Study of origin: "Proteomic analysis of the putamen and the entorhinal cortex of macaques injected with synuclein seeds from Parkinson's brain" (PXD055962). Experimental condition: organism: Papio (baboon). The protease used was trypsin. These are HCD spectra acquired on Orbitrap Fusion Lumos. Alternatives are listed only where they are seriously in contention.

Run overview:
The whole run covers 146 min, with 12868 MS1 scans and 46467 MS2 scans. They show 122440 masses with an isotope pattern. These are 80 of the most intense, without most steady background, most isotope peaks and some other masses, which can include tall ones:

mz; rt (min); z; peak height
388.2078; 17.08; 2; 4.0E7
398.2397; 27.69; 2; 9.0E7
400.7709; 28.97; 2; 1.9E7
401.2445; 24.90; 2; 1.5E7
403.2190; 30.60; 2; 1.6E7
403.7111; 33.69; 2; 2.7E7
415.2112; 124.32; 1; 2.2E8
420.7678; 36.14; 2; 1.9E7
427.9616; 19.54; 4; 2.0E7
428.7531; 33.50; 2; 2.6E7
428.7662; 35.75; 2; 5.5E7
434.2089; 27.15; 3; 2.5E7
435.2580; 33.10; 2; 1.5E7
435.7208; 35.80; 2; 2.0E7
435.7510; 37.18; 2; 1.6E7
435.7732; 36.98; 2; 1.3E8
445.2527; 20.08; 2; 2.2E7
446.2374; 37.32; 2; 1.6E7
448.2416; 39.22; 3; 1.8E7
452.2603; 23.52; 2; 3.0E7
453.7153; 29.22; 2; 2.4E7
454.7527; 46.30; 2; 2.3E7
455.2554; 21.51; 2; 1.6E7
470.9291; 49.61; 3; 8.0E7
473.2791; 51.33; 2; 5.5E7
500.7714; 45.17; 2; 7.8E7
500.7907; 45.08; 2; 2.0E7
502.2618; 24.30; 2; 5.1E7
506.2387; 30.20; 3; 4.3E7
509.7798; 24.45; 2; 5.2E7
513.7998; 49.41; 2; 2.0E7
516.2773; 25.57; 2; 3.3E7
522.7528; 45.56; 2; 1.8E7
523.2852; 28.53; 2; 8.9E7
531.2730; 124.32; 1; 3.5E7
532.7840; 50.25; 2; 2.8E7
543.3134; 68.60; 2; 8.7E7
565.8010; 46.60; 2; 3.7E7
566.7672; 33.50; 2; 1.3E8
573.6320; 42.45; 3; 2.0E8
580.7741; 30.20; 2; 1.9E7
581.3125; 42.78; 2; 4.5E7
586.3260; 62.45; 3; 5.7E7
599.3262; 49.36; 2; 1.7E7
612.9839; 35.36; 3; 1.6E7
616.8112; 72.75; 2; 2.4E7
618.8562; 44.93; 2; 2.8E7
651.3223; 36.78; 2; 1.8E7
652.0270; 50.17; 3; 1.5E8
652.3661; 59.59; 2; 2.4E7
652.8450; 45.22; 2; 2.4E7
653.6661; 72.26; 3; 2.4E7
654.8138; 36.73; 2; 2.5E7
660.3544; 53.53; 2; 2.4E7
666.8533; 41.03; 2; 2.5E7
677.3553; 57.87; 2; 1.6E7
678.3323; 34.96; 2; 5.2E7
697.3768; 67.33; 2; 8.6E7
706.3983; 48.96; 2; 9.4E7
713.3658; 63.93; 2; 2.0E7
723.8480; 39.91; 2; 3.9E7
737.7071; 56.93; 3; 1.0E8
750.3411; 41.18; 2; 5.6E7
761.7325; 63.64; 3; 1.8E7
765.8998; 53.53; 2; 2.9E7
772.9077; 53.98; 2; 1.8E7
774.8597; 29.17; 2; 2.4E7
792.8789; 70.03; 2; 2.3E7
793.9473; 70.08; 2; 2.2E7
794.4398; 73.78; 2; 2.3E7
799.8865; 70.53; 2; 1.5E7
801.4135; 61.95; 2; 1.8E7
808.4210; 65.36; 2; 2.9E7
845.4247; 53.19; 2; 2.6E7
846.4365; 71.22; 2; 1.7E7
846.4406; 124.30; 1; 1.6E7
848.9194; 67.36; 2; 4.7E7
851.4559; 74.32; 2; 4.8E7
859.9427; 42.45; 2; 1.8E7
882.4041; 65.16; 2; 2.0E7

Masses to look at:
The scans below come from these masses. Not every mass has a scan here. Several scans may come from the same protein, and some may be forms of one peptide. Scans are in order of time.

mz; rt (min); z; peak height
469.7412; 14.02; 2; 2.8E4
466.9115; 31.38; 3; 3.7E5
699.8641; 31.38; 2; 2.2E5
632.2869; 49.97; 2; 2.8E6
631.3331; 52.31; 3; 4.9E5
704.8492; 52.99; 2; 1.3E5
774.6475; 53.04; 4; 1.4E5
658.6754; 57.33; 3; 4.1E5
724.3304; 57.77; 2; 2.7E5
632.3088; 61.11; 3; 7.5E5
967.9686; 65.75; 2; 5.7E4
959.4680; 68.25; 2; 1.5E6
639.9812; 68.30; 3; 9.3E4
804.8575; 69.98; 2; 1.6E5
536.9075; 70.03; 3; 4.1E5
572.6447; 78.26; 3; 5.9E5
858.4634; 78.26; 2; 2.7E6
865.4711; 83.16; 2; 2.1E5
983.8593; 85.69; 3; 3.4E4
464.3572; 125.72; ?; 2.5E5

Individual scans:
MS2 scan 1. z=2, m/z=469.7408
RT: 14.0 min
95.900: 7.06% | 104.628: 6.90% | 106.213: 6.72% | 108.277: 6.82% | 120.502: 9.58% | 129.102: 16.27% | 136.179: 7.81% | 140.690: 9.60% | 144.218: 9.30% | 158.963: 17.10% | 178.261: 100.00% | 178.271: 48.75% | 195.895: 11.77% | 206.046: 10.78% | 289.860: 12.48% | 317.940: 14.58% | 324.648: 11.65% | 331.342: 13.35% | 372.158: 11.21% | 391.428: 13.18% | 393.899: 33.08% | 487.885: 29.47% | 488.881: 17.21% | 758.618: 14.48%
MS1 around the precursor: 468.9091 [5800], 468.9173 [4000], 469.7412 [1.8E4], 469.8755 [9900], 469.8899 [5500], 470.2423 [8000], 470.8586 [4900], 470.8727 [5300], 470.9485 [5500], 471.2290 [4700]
Fragment ions: nothing assigned
Likeliest peptide: none found

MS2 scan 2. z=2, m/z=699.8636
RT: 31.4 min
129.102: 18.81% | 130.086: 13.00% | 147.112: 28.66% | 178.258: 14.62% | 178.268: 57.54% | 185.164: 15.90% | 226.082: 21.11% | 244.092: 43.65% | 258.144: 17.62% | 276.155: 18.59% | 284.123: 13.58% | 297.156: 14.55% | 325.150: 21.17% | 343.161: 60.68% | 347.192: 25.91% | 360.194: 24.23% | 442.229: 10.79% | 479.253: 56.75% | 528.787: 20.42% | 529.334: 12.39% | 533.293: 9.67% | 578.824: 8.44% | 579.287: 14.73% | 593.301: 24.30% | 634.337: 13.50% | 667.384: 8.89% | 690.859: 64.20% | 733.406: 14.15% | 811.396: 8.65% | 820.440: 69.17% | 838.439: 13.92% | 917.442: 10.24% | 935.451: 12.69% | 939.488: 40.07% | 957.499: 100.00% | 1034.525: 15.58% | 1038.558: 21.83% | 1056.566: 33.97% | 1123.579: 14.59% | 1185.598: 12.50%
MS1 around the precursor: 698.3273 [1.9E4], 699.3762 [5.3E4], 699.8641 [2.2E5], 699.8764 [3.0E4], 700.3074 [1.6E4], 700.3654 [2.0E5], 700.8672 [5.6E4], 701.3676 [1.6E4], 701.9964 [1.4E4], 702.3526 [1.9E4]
Fragment ions: y(1)-H2O (129.102), y(1)-NH3 (130.086), y(1) (147.112), b(2)-H2O (226.082), b(2) (244.092), y(2)-H2O (258.144), y(2) (276.155), b(3)-H2O (325.150), b(3) (343.161), y(3) (347.192), b(4) (442.229), y(9)++ (479.253), y(10)++ (528.787), y(5) (533.293), b(5) (579.287), y(6) (634.337), prec-H2O++ (690.859), y(7) (733.406), y(8) (820.440), b(9)-H2O (935.451), y(9)-H2O (939.488), y(9) (957.499), b(10)-H2O (1034.525), y(10)-H2O (1038.558), y(10) (1056.566), b(11) (1123.579)
Likeliest peptide: ENVVHSVTSVAEK (confidence 99%)
Source protein: Gamma-synuclein (A0A096P4D2, Papio anubis)

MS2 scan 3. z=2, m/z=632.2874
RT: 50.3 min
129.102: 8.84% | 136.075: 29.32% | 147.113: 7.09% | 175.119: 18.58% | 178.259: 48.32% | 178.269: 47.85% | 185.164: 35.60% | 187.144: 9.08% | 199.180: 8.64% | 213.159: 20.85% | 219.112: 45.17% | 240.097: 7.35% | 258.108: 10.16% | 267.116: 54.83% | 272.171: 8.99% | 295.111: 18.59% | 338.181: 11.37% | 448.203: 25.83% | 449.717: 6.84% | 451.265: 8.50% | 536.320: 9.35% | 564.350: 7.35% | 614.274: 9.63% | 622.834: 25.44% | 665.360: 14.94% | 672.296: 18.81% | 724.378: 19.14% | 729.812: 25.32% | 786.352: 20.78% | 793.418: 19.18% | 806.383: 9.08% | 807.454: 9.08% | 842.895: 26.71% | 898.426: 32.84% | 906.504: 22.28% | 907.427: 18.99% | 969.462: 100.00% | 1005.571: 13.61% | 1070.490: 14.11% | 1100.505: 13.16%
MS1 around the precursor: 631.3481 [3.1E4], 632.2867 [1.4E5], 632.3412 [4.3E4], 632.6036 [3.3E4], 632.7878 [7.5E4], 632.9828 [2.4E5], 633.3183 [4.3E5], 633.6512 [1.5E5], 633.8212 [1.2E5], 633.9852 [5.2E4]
Fragment ions: Imm-Y (136.075), y(1) (175.119), a(2) (267.116), b(2) (295.111), y(2) (338.181), y(6)++ (449.717), y(3) (451.265), y(4) (564.350), y(5) (724.378), y(6) (898.426), y(7) (969.462), y(8) (1100.505)
Likeliest peptide: YMAC(+71.04)C(+57.02)LLYR (confidence 90%)
Source protein: Tubulin alpha chain (A0A096P3B3, Papio anubis)

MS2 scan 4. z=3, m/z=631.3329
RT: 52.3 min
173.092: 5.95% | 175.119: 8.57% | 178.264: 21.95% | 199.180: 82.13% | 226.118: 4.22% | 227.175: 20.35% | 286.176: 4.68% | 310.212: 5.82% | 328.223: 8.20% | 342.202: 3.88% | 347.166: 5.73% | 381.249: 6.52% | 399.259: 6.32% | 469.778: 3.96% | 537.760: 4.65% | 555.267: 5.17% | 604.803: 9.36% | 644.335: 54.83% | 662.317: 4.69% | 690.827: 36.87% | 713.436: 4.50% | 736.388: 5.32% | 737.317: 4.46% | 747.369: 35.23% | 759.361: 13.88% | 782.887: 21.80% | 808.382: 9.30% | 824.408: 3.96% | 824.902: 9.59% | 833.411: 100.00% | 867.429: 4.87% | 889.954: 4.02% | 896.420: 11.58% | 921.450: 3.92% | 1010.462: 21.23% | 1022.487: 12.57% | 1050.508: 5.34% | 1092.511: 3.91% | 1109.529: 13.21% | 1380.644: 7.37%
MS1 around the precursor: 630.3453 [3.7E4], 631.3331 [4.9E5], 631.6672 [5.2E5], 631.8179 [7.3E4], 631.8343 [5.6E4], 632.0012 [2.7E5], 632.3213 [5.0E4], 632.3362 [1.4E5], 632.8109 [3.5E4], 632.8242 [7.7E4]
Fragment ions: internal TA (173.092), y(1) (175.119), a(2) (199.180), b(2) (227.175), internal ITA (286.176), b(3)-H2O (310.212), b(3) (328.223), y(3) (347.166), b(4)-H2O (381.249), b(4) (399.259), y(10)++ (555.267), y(11)++ (604.803), y(6) (644.335), y(12)++ (662.317), y(13)++ (690.827), y(14)++ (747.369), y(7) (759.361), y(15)++ (782.887), y(16)-H2O++ (824.408), y(16)-NH3++ (824.902), y(16)++ (833.411), y(17)++ (889.954), y(8) (896.420), y(9) (1010.462), y(10)-NH3 (1092.511), y(10) (1109.529), y(13) (1380.644)
Likeliest peptide: LITAIGDVVNHDPTVGDR (confidence 99%)
Source protein: Alpha-1,4 glucan phosphorylase (PYGM, B0CM64, Papio anubis)

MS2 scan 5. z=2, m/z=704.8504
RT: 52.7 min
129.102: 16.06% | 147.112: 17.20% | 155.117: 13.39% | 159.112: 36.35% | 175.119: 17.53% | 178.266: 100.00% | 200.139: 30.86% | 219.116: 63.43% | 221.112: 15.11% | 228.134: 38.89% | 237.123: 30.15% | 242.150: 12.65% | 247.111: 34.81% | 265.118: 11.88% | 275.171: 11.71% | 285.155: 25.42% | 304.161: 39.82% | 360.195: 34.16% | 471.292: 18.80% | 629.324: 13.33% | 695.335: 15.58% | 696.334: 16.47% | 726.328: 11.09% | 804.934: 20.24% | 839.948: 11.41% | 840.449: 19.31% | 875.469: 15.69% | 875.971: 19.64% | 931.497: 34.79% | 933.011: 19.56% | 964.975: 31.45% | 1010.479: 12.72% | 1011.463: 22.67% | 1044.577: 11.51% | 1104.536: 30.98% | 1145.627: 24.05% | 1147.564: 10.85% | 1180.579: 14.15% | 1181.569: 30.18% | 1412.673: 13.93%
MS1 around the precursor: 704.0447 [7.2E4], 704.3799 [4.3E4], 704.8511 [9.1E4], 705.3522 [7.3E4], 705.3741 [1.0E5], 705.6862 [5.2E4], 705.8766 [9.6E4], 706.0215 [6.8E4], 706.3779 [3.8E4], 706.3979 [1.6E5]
Fragment ions: y(1)-H2O (129.102), y(1) (147.112), a(2) (200.139), b(2) (228.134), b(3) (285.155), prec-NH3++ (696.334), y(6) (726.328), y(9) (1011.463), y(11) (1181.569)
Likeliest peptide: NLGIGQ(+0.98)VSSFEEK (confidence 75%)
Source protein: Malate dehydrogenase (MDH2, A0A096NA99, Papio anubis), if the peptide is right

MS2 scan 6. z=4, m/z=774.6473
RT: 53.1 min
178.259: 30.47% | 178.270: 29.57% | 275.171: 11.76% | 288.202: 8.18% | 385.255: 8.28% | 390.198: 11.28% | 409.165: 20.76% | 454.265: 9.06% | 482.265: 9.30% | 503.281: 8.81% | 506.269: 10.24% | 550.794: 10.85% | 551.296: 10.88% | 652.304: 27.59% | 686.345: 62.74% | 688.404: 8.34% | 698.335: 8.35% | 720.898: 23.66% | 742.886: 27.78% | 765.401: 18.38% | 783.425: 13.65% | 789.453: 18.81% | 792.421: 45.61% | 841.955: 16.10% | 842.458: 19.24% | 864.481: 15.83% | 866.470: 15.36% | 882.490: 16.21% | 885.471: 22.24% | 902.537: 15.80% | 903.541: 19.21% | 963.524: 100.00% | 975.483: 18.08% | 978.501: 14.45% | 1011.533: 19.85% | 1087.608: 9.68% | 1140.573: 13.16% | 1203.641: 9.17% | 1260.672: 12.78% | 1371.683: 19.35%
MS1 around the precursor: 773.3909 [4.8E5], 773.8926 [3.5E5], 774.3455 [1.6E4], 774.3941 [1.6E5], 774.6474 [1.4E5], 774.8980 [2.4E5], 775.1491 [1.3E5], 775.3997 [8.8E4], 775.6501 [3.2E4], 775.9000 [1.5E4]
Fragment ions: y(2) (288.202), y(3) (385.255), internal PC(+71.04)H (409.165), internal KPVE (454.265), y(9)++ (482.265), b(9)++ (506.269), y(10)++ (550.794), y(10)++ isotope (551.296), y(12)++ (686.345), b(13)-H2O++ (698.335), y(13)++ (742.886), b(7) (783.425), y(14)++ (792.421), y(15)++ (841.955), y(15)++ isotope (842.458), b(8)-H2O (864.481), y(8) (866.470), b(8) (882.490), y(16)++ (885.471), y(9) (963.524), y(18)++ (978.501), b(9) (1011.533), b(10) (1140.573), y(12) (1371.683)
Likeliest peptide: ETVKPVEVEEGESVVLPC(+71.04)HPPPSAEPLR (confidence 75%)
Source protein: Neural cell adhesion molecule L1 (L1CAM, A9CB47, Papio anubis), if the peptide is right

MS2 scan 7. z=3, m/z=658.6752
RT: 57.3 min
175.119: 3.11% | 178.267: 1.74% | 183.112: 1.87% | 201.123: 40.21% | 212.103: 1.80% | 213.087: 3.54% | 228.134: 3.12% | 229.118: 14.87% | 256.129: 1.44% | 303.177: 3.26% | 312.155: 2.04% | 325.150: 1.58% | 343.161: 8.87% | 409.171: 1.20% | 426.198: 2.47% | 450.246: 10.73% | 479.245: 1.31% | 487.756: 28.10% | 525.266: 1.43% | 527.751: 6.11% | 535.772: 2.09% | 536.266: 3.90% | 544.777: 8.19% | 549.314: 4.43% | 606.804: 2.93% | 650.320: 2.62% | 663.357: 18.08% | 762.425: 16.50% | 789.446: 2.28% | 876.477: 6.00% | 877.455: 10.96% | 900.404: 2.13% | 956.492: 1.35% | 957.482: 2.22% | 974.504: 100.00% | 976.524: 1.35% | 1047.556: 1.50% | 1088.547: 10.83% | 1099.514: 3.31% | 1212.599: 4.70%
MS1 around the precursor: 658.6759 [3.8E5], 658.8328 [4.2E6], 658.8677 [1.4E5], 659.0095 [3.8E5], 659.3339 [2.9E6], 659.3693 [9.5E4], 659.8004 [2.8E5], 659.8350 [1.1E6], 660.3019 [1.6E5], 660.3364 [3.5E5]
Fragment ions: y(2)-NH3 (201.123), y(8) (789.446), y(9) (876.477), b(9) (900.404)
Likeliest peptide: EQANAVSEAVVSSVNTVAAK (confidence 60%)
Source protein: Gamma-synuclein (A0A096P4D2, Papio anubis), if the peptide is right
Further peaks fit a co-eluting peptide: DLNPDVNVFQR/2 at m/z 658.83, with y(1) (175.119), b(2) (229.118), y(2) (303.177), b(3) (343.161), y(3) (450.246), y(4) (549.314), y(5) (663.357), y(6) (762.425), y(7) (877.455), y(8) (974.504), y(9) (1088.547)

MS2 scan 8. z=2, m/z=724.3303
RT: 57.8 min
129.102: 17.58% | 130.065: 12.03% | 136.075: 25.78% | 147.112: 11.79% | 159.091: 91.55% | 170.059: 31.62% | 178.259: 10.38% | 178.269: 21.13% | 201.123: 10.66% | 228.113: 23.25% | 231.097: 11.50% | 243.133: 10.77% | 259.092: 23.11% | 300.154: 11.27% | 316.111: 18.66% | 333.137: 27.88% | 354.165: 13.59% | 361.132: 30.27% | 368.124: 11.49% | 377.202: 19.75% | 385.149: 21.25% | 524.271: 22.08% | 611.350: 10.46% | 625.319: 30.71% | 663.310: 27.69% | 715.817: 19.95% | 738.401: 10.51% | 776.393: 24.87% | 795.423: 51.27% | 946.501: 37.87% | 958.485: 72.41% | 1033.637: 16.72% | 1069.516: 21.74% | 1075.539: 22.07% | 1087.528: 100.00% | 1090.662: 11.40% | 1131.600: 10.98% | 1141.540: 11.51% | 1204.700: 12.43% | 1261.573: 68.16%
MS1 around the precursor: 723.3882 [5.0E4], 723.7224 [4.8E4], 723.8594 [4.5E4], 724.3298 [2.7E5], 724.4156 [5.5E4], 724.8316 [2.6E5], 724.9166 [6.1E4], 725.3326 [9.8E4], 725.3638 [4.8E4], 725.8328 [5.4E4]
Fragment ions: y(1)-H2O (129.102), Imm-Y (136.075), y(1) (147.112), Imm-W (159.091), internal TE (231.097), a(2) (333.137), b(2) (361.132), y(3) (377.202), y(4) (524.271), y(5) (625.319), prec-NH3++ (715.817), y(6) (738.401), y(7) (795.423), y(8) (958.485), y(9)-H2O (1069.516), y(9) (1087.528), y(10) (1261.573)
Likeliest peptide: WC(+71.04)EYGLTFTEK (confidence 90%)
Source protein: Non-selective voltage-gated ion channel VDAC2 (VDAC2, A0A2I3LYJ9, Papio anubis)

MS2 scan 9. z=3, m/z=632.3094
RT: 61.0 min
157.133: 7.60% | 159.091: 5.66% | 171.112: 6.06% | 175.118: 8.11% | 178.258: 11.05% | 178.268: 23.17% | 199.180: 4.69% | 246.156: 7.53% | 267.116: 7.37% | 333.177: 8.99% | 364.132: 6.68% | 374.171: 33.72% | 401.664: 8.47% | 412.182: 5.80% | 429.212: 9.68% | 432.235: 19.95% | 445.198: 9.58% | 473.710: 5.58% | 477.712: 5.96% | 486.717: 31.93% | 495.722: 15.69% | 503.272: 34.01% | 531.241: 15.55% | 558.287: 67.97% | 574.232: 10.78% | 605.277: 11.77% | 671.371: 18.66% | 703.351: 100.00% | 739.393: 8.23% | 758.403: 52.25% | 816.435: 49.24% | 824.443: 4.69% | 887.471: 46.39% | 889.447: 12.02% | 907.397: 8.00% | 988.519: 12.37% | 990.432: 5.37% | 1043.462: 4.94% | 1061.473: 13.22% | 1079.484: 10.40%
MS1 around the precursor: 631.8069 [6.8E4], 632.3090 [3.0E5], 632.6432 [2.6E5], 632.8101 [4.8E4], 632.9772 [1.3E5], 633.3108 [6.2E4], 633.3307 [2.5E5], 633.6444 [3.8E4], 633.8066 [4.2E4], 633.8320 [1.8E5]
Fragment ions: Imm-W (159.091), b(2) (171.112), y(1) (175.118), y(2) (246.156), y(3) (432.235), y(4) (503.272), b(5) (605.277), y(6) (703.351), y(7) (816.435), y(8) (887.471), b(8) (907.397), y(9) (988.519), b(9)-H2O (990.432), b(10)-H2O (1061.473), b(10) (1079.484)
Likeliest peptide: AVC(+71.04)M(+15.99)LSNTTAIAEAWAR (confidence 75%)
Source protein: a variant or close relative of Tubulin alpha chain (A0A096P3B3, Papio anubis), if the peptide is right

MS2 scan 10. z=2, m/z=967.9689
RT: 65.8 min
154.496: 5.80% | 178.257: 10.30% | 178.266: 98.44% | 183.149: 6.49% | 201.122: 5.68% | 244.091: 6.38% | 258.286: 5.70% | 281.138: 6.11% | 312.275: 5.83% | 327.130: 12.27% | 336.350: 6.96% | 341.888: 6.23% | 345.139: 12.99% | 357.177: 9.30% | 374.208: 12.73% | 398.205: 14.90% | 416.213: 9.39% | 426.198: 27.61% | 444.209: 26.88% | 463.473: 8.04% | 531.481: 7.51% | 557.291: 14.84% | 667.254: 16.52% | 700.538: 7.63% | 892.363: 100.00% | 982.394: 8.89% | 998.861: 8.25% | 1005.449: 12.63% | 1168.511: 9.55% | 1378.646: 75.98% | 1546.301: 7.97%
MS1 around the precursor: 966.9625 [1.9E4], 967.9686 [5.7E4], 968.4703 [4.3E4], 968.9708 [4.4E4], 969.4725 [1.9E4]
Fragment ions: internal TV (201.122), b(3) (244.091), b(4)-H2O (327.130), b(4) (345.139), internal PLY (374.208), a(5) (416.213), b(5)-H2O (426.198), b(5) (444.209), b(6) (557.291), y(5) (667.254), y(7) (892.363), y(8) (1005.449), y(9) (1168.511), y(11) (1378.646)
Likeliest peptide: AGDTVIPLYIPQC(+57.02)GE(+14.02)C(+57.02)K (confidence 85%)
Source protein: S-(hydroxymethyl)glutathione dehydrogenase (ADH5, A0A2I3MN67, Papio anubis)

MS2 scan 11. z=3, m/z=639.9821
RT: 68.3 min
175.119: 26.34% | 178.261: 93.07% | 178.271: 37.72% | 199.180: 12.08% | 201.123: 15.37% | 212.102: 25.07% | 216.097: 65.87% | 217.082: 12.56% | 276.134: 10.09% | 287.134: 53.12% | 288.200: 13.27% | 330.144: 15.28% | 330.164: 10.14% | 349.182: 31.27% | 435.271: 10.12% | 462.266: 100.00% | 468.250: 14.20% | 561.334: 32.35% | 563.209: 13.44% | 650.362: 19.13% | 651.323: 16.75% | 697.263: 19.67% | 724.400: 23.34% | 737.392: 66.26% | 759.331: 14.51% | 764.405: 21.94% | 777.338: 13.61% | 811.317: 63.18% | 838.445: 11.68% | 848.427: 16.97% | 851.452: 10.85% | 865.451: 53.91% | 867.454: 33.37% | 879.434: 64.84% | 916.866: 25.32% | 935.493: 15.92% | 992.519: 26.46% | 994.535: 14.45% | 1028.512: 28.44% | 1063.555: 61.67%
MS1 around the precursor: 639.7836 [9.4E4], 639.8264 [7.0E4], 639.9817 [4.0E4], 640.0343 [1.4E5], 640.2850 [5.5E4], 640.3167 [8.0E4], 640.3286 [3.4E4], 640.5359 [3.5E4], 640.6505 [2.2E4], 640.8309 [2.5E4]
Fragment ions: y(1) (175.119), b(2) (276.134), y(2) (288.200), internal DLT (330.164), y(3) (435.271), b(5) (563.209), y(5) (650.362), y(6) (737.392), b(7)-H2O (759.331), b(7) (777.338), y(7)-NH3 (848.427), y(7) (865.451), y(8) (1028.512)
Likeliest peptide: FQDGDLTLYQSNTFLR (confidence 99%)
Source protein: Glutathione S-transferase (GSTP1, A0A2I3M2F5, Papio anubis)

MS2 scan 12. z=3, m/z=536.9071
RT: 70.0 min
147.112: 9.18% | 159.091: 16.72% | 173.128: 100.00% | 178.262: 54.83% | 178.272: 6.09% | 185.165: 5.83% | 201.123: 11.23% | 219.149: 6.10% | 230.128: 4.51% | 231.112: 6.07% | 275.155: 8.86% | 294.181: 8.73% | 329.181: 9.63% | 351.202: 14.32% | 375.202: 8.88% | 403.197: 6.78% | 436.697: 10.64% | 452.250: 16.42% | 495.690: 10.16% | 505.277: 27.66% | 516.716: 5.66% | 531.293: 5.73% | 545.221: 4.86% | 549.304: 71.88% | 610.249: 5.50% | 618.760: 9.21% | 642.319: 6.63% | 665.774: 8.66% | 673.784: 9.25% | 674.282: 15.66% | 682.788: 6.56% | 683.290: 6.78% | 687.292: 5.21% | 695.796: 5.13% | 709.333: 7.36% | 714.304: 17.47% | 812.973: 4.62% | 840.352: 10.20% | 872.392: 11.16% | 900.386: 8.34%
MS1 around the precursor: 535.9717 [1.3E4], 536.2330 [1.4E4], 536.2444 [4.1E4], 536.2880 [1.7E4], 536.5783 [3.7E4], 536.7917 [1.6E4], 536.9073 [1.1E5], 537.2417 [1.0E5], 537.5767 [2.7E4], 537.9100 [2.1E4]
Fragment ions: y(1) (147.112), Imm-W (159.091), a(2) (173.128), b(2) (201.123), y(5)++ (275.155), y(2) (294.181), b(3) (329.181), y(3) (351.202), internal QFV (375.202), internal PTGF (403.197), y(4) (452.250), y(5)-H2O (531.293), internal WC(+57.02)PT (545.221), y(5) (549.304), y(11)-H2O++ (695.796), y(6) (709.333), b(6) (714.304), a(7) (872.392), b(7) (900.386)
Likeliest peptide: SIQFVDWC(+57.02)PTGFK, carrying an aluminium ion in place of three protons (+23.958 Da) at an undetermined site (confidence 90%)
Source protein: a variant or close relative of Tubulin alpha chain (A0A096P3B3, Papio anubis)

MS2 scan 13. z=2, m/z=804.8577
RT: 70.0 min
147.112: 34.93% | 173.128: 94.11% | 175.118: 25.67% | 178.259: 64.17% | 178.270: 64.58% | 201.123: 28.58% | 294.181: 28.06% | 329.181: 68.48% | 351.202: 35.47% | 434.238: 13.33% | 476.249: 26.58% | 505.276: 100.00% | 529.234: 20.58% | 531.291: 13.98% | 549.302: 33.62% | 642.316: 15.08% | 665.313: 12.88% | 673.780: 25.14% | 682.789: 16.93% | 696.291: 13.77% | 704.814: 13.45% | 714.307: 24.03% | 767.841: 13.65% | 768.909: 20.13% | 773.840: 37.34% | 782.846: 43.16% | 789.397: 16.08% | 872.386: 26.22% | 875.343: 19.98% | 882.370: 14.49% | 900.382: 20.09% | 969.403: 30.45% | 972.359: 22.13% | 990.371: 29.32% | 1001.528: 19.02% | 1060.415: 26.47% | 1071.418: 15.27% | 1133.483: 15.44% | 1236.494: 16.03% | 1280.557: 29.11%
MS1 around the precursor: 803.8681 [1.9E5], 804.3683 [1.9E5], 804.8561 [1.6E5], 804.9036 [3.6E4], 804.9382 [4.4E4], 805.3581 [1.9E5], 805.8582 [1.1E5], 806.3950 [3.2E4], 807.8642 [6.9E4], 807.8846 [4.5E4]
Same neutral mass as scan 12, in a different charge state and at about the same time. The peaks in common include that scan's b(2), b(3), b(6), b(7), y(1), y(2), y(3) and y(5).
Fragment ions: y(1) (147.112), a(2) (173.128), b(2) (201.123), y(2) (294.181), b(3) (329.181), y(3) (351.202), y(4)-H2O (434.238), b(4) (476.249), y(5)-H2O (531.291), y(5) (549.302), b(6)-H2O (696.291), b(6) (714.307), a(7) (872.386), b(7)-H2O (882.370), b(7) (900.382), b(8) (1060.415)
Likeliest peptide: SIQFVDWC(+57.02)PTGFK with an aluminium ion in place of three protons (+23.958 Da) (unlocalised) (confidence 90%)
Source protein: a variant or close relative of Tubulin alpha chain (A0A096P3B3, Papio anubis)

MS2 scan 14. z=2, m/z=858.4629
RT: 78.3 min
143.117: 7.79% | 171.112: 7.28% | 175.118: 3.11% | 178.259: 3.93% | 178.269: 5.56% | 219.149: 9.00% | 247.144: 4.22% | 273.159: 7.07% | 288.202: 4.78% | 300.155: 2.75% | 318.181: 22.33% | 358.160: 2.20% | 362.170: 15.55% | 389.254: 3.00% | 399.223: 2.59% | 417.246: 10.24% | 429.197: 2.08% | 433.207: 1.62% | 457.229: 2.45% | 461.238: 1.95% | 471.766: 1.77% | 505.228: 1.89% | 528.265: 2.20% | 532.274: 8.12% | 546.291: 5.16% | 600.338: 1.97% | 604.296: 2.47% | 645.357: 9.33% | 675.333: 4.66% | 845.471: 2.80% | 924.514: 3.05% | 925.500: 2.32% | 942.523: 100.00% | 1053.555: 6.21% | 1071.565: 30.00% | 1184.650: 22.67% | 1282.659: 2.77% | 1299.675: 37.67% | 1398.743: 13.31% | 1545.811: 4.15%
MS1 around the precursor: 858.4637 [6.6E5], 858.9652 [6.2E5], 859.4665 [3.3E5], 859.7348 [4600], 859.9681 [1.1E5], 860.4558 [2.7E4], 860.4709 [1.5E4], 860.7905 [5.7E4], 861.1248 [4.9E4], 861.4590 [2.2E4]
Fragment ions: a(2) (143.117), b(2) (171.112), y(1) (175.118), internal VF-CO (219.149), internal VF (247.144), y(2) (288.202), b(3) (318.181), internal DLE (358.160), internal FVD (362.170), a(4) (389.254), b(4) (417.246), internal VDLE (457.229), internal VFVD (461.238), y(8)++ (471.766), b(5) (532.274), b(6) (645.357), y(7) (845.471), y(8)-H2O (924.514), y(8)-NH3 (925.500), y(8) (942.523), b(10)-H2O (1053.555), b(10) (1071.565), b(11) (1184.650), y(11)-NH3 (1282.659), b(12) (1299.675), y(12) (1398.743), y(13) (1545.811)
Likeliest peptide: AVFVDLEPTVIDEIR (confidence 99%)
Source protein: a variant or close relative of Tubulin alpha chain (A0A096P3B3, Papio anubis)

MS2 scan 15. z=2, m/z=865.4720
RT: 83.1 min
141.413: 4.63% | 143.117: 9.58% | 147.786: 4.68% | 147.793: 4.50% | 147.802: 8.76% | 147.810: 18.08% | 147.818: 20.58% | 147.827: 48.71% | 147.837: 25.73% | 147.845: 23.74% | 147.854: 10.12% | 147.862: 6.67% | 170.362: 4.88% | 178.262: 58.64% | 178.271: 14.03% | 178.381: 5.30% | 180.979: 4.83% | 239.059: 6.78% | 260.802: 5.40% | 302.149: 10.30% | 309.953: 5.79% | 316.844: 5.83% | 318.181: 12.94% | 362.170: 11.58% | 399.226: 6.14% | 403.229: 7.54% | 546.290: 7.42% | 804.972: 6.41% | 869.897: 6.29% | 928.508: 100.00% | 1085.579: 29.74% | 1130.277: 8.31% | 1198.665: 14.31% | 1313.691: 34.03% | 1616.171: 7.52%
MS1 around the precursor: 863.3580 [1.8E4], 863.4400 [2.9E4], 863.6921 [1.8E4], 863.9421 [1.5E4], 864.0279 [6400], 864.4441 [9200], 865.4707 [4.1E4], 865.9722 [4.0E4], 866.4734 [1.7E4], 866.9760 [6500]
Fragment ions: a(2) (143.117), b(3) (318.181), y(4) (546.290), y(9) (1085.579), y(10) (1198.665), b(12) (1313.691)
Likeliest peptide: AVFVDLEPTVID(+14.02)EIR (confidence 20%) or AVFVDLEPTVIDE(+14.02)IR (confidence 15%)
Localization is not certain.
Source protein: a variant or close relative of Tubulin alpha chain (A0A096P3B3, Papio anubis), if the peptide is right

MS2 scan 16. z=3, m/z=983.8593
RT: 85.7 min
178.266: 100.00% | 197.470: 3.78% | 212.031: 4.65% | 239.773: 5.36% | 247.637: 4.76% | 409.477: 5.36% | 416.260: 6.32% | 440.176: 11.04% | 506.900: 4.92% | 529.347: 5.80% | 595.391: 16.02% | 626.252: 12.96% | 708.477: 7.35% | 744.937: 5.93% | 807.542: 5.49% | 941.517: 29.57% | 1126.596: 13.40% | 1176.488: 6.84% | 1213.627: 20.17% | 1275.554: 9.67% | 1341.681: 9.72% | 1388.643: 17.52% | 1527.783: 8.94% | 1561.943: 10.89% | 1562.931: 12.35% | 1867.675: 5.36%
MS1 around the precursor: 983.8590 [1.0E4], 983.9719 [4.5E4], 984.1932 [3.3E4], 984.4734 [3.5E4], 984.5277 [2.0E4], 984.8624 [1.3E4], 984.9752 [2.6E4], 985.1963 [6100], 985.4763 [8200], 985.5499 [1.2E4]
Fragment ions: y(5) (595.391), y(6) (708.477), y(7) (807.542), b(11) (1176.488), b(12) (1275.554), b(13) (1388.643), y(14) (1561.943)
Likeliest peptide: (-17.03)-QHLGQQGADEEVIPVTQETVVLPLPIR (confidence 60%)
Source protein: KIAA1549 like (KIAA1549L, A0A096NP65, Papio anubis), if the peptide is right

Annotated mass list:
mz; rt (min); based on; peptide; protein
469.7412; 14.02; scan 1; no label; -
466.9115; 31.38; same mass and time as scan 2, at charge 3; ENVVHSVTSVAEK; Gamma-synuclein (A0A096P4D2)
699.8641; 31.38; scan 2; ENVVHSVTSVAEK; Gamma-synuclein (A0A096P4D2)
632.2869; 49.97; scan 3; YMAC(+71.04)C(+57.02)LLYR; Tubulin alpha chain (A0A096P3B3)
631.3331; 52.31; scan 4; LITAIGDVVNHDPTVGDR; PYGM
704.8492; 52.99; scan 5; NLGIGQ(+0.98)VSSFEEK (uncertain); MDH2, if the peptide is right
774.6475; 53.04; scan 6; ETVKPVEVEEGESVVLPC(+71.04)HPPPSAEPLR (uncertain); L1CAM, if the peptide is right
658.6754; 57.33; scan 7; EQANAVSEAVVSSVNTVAAK (uncertain); Gamma-synuclein (A0A096P4D2), if the peptide is right
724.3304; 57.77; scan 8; WC(+71.04)EYGLTFTEK; VDAC2
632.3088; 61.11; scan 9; AVC(+71.04)M(+15.99)LSNTTAIAEAWAR (uncertain); a variant or close relative of Tubulin alpha chain (A0A096P3B3), if the peptide is right
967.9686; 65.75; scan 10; AGDTVIPLYIPQC(+57.02)GE(+14.02)C(+57.02)K; ADH5
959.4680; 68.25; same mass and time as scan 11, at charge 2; FQDGDLTLYQSNTFLR; GSTP1
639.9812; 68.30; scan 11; FQDGDLTLYQSNTFLR; GSTP1
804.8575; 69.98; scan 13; SIQFVDWC(+57.02)PTGFK + an aluminium ion in place of three protons (+23.958 Da) (site open); a variant or close relative of Tubulin alpha chain (A0A096P3B3)
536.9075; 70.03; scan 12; SIQFVDWC(+57.02)PTGFK with an aluminium ion in place of three protons (+23.958 Da) (unlocalised); a variant or close relative of Tubulin alpha chain (A0A096P3B3)
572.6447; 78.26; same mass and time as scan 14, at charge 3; AVFVDLEPTVIDEIR; a variant or close relative of Tubulin alpha chain (A0A096P3B3)
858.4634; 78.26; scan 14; AVFVDLEPTVIDEIR; a variant or close relative of Tubulin alpha chain (A0A096P3B3)
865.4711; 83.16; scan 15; AVFVDLEPTVID(+14.02)EIR (only a guess); a variant or close relative of Tubulin alpha chain (A0A096P3B3), if the peptide is right
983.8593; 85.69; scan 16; (-17.03)-QHLGQQGADEEVIPVTQETVVLPLPIR (uncertain); KIAA1549 like (A0A096NP65), if the peptide is right
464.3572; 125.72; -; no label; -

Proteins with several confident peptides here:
- Scans 3, 12, 13 and 14: 3 peptides of Tubulin alpha chain (A0A096P3B3, Papio anubis) or of its close relatives. Scans 9 and 15 may belong here too.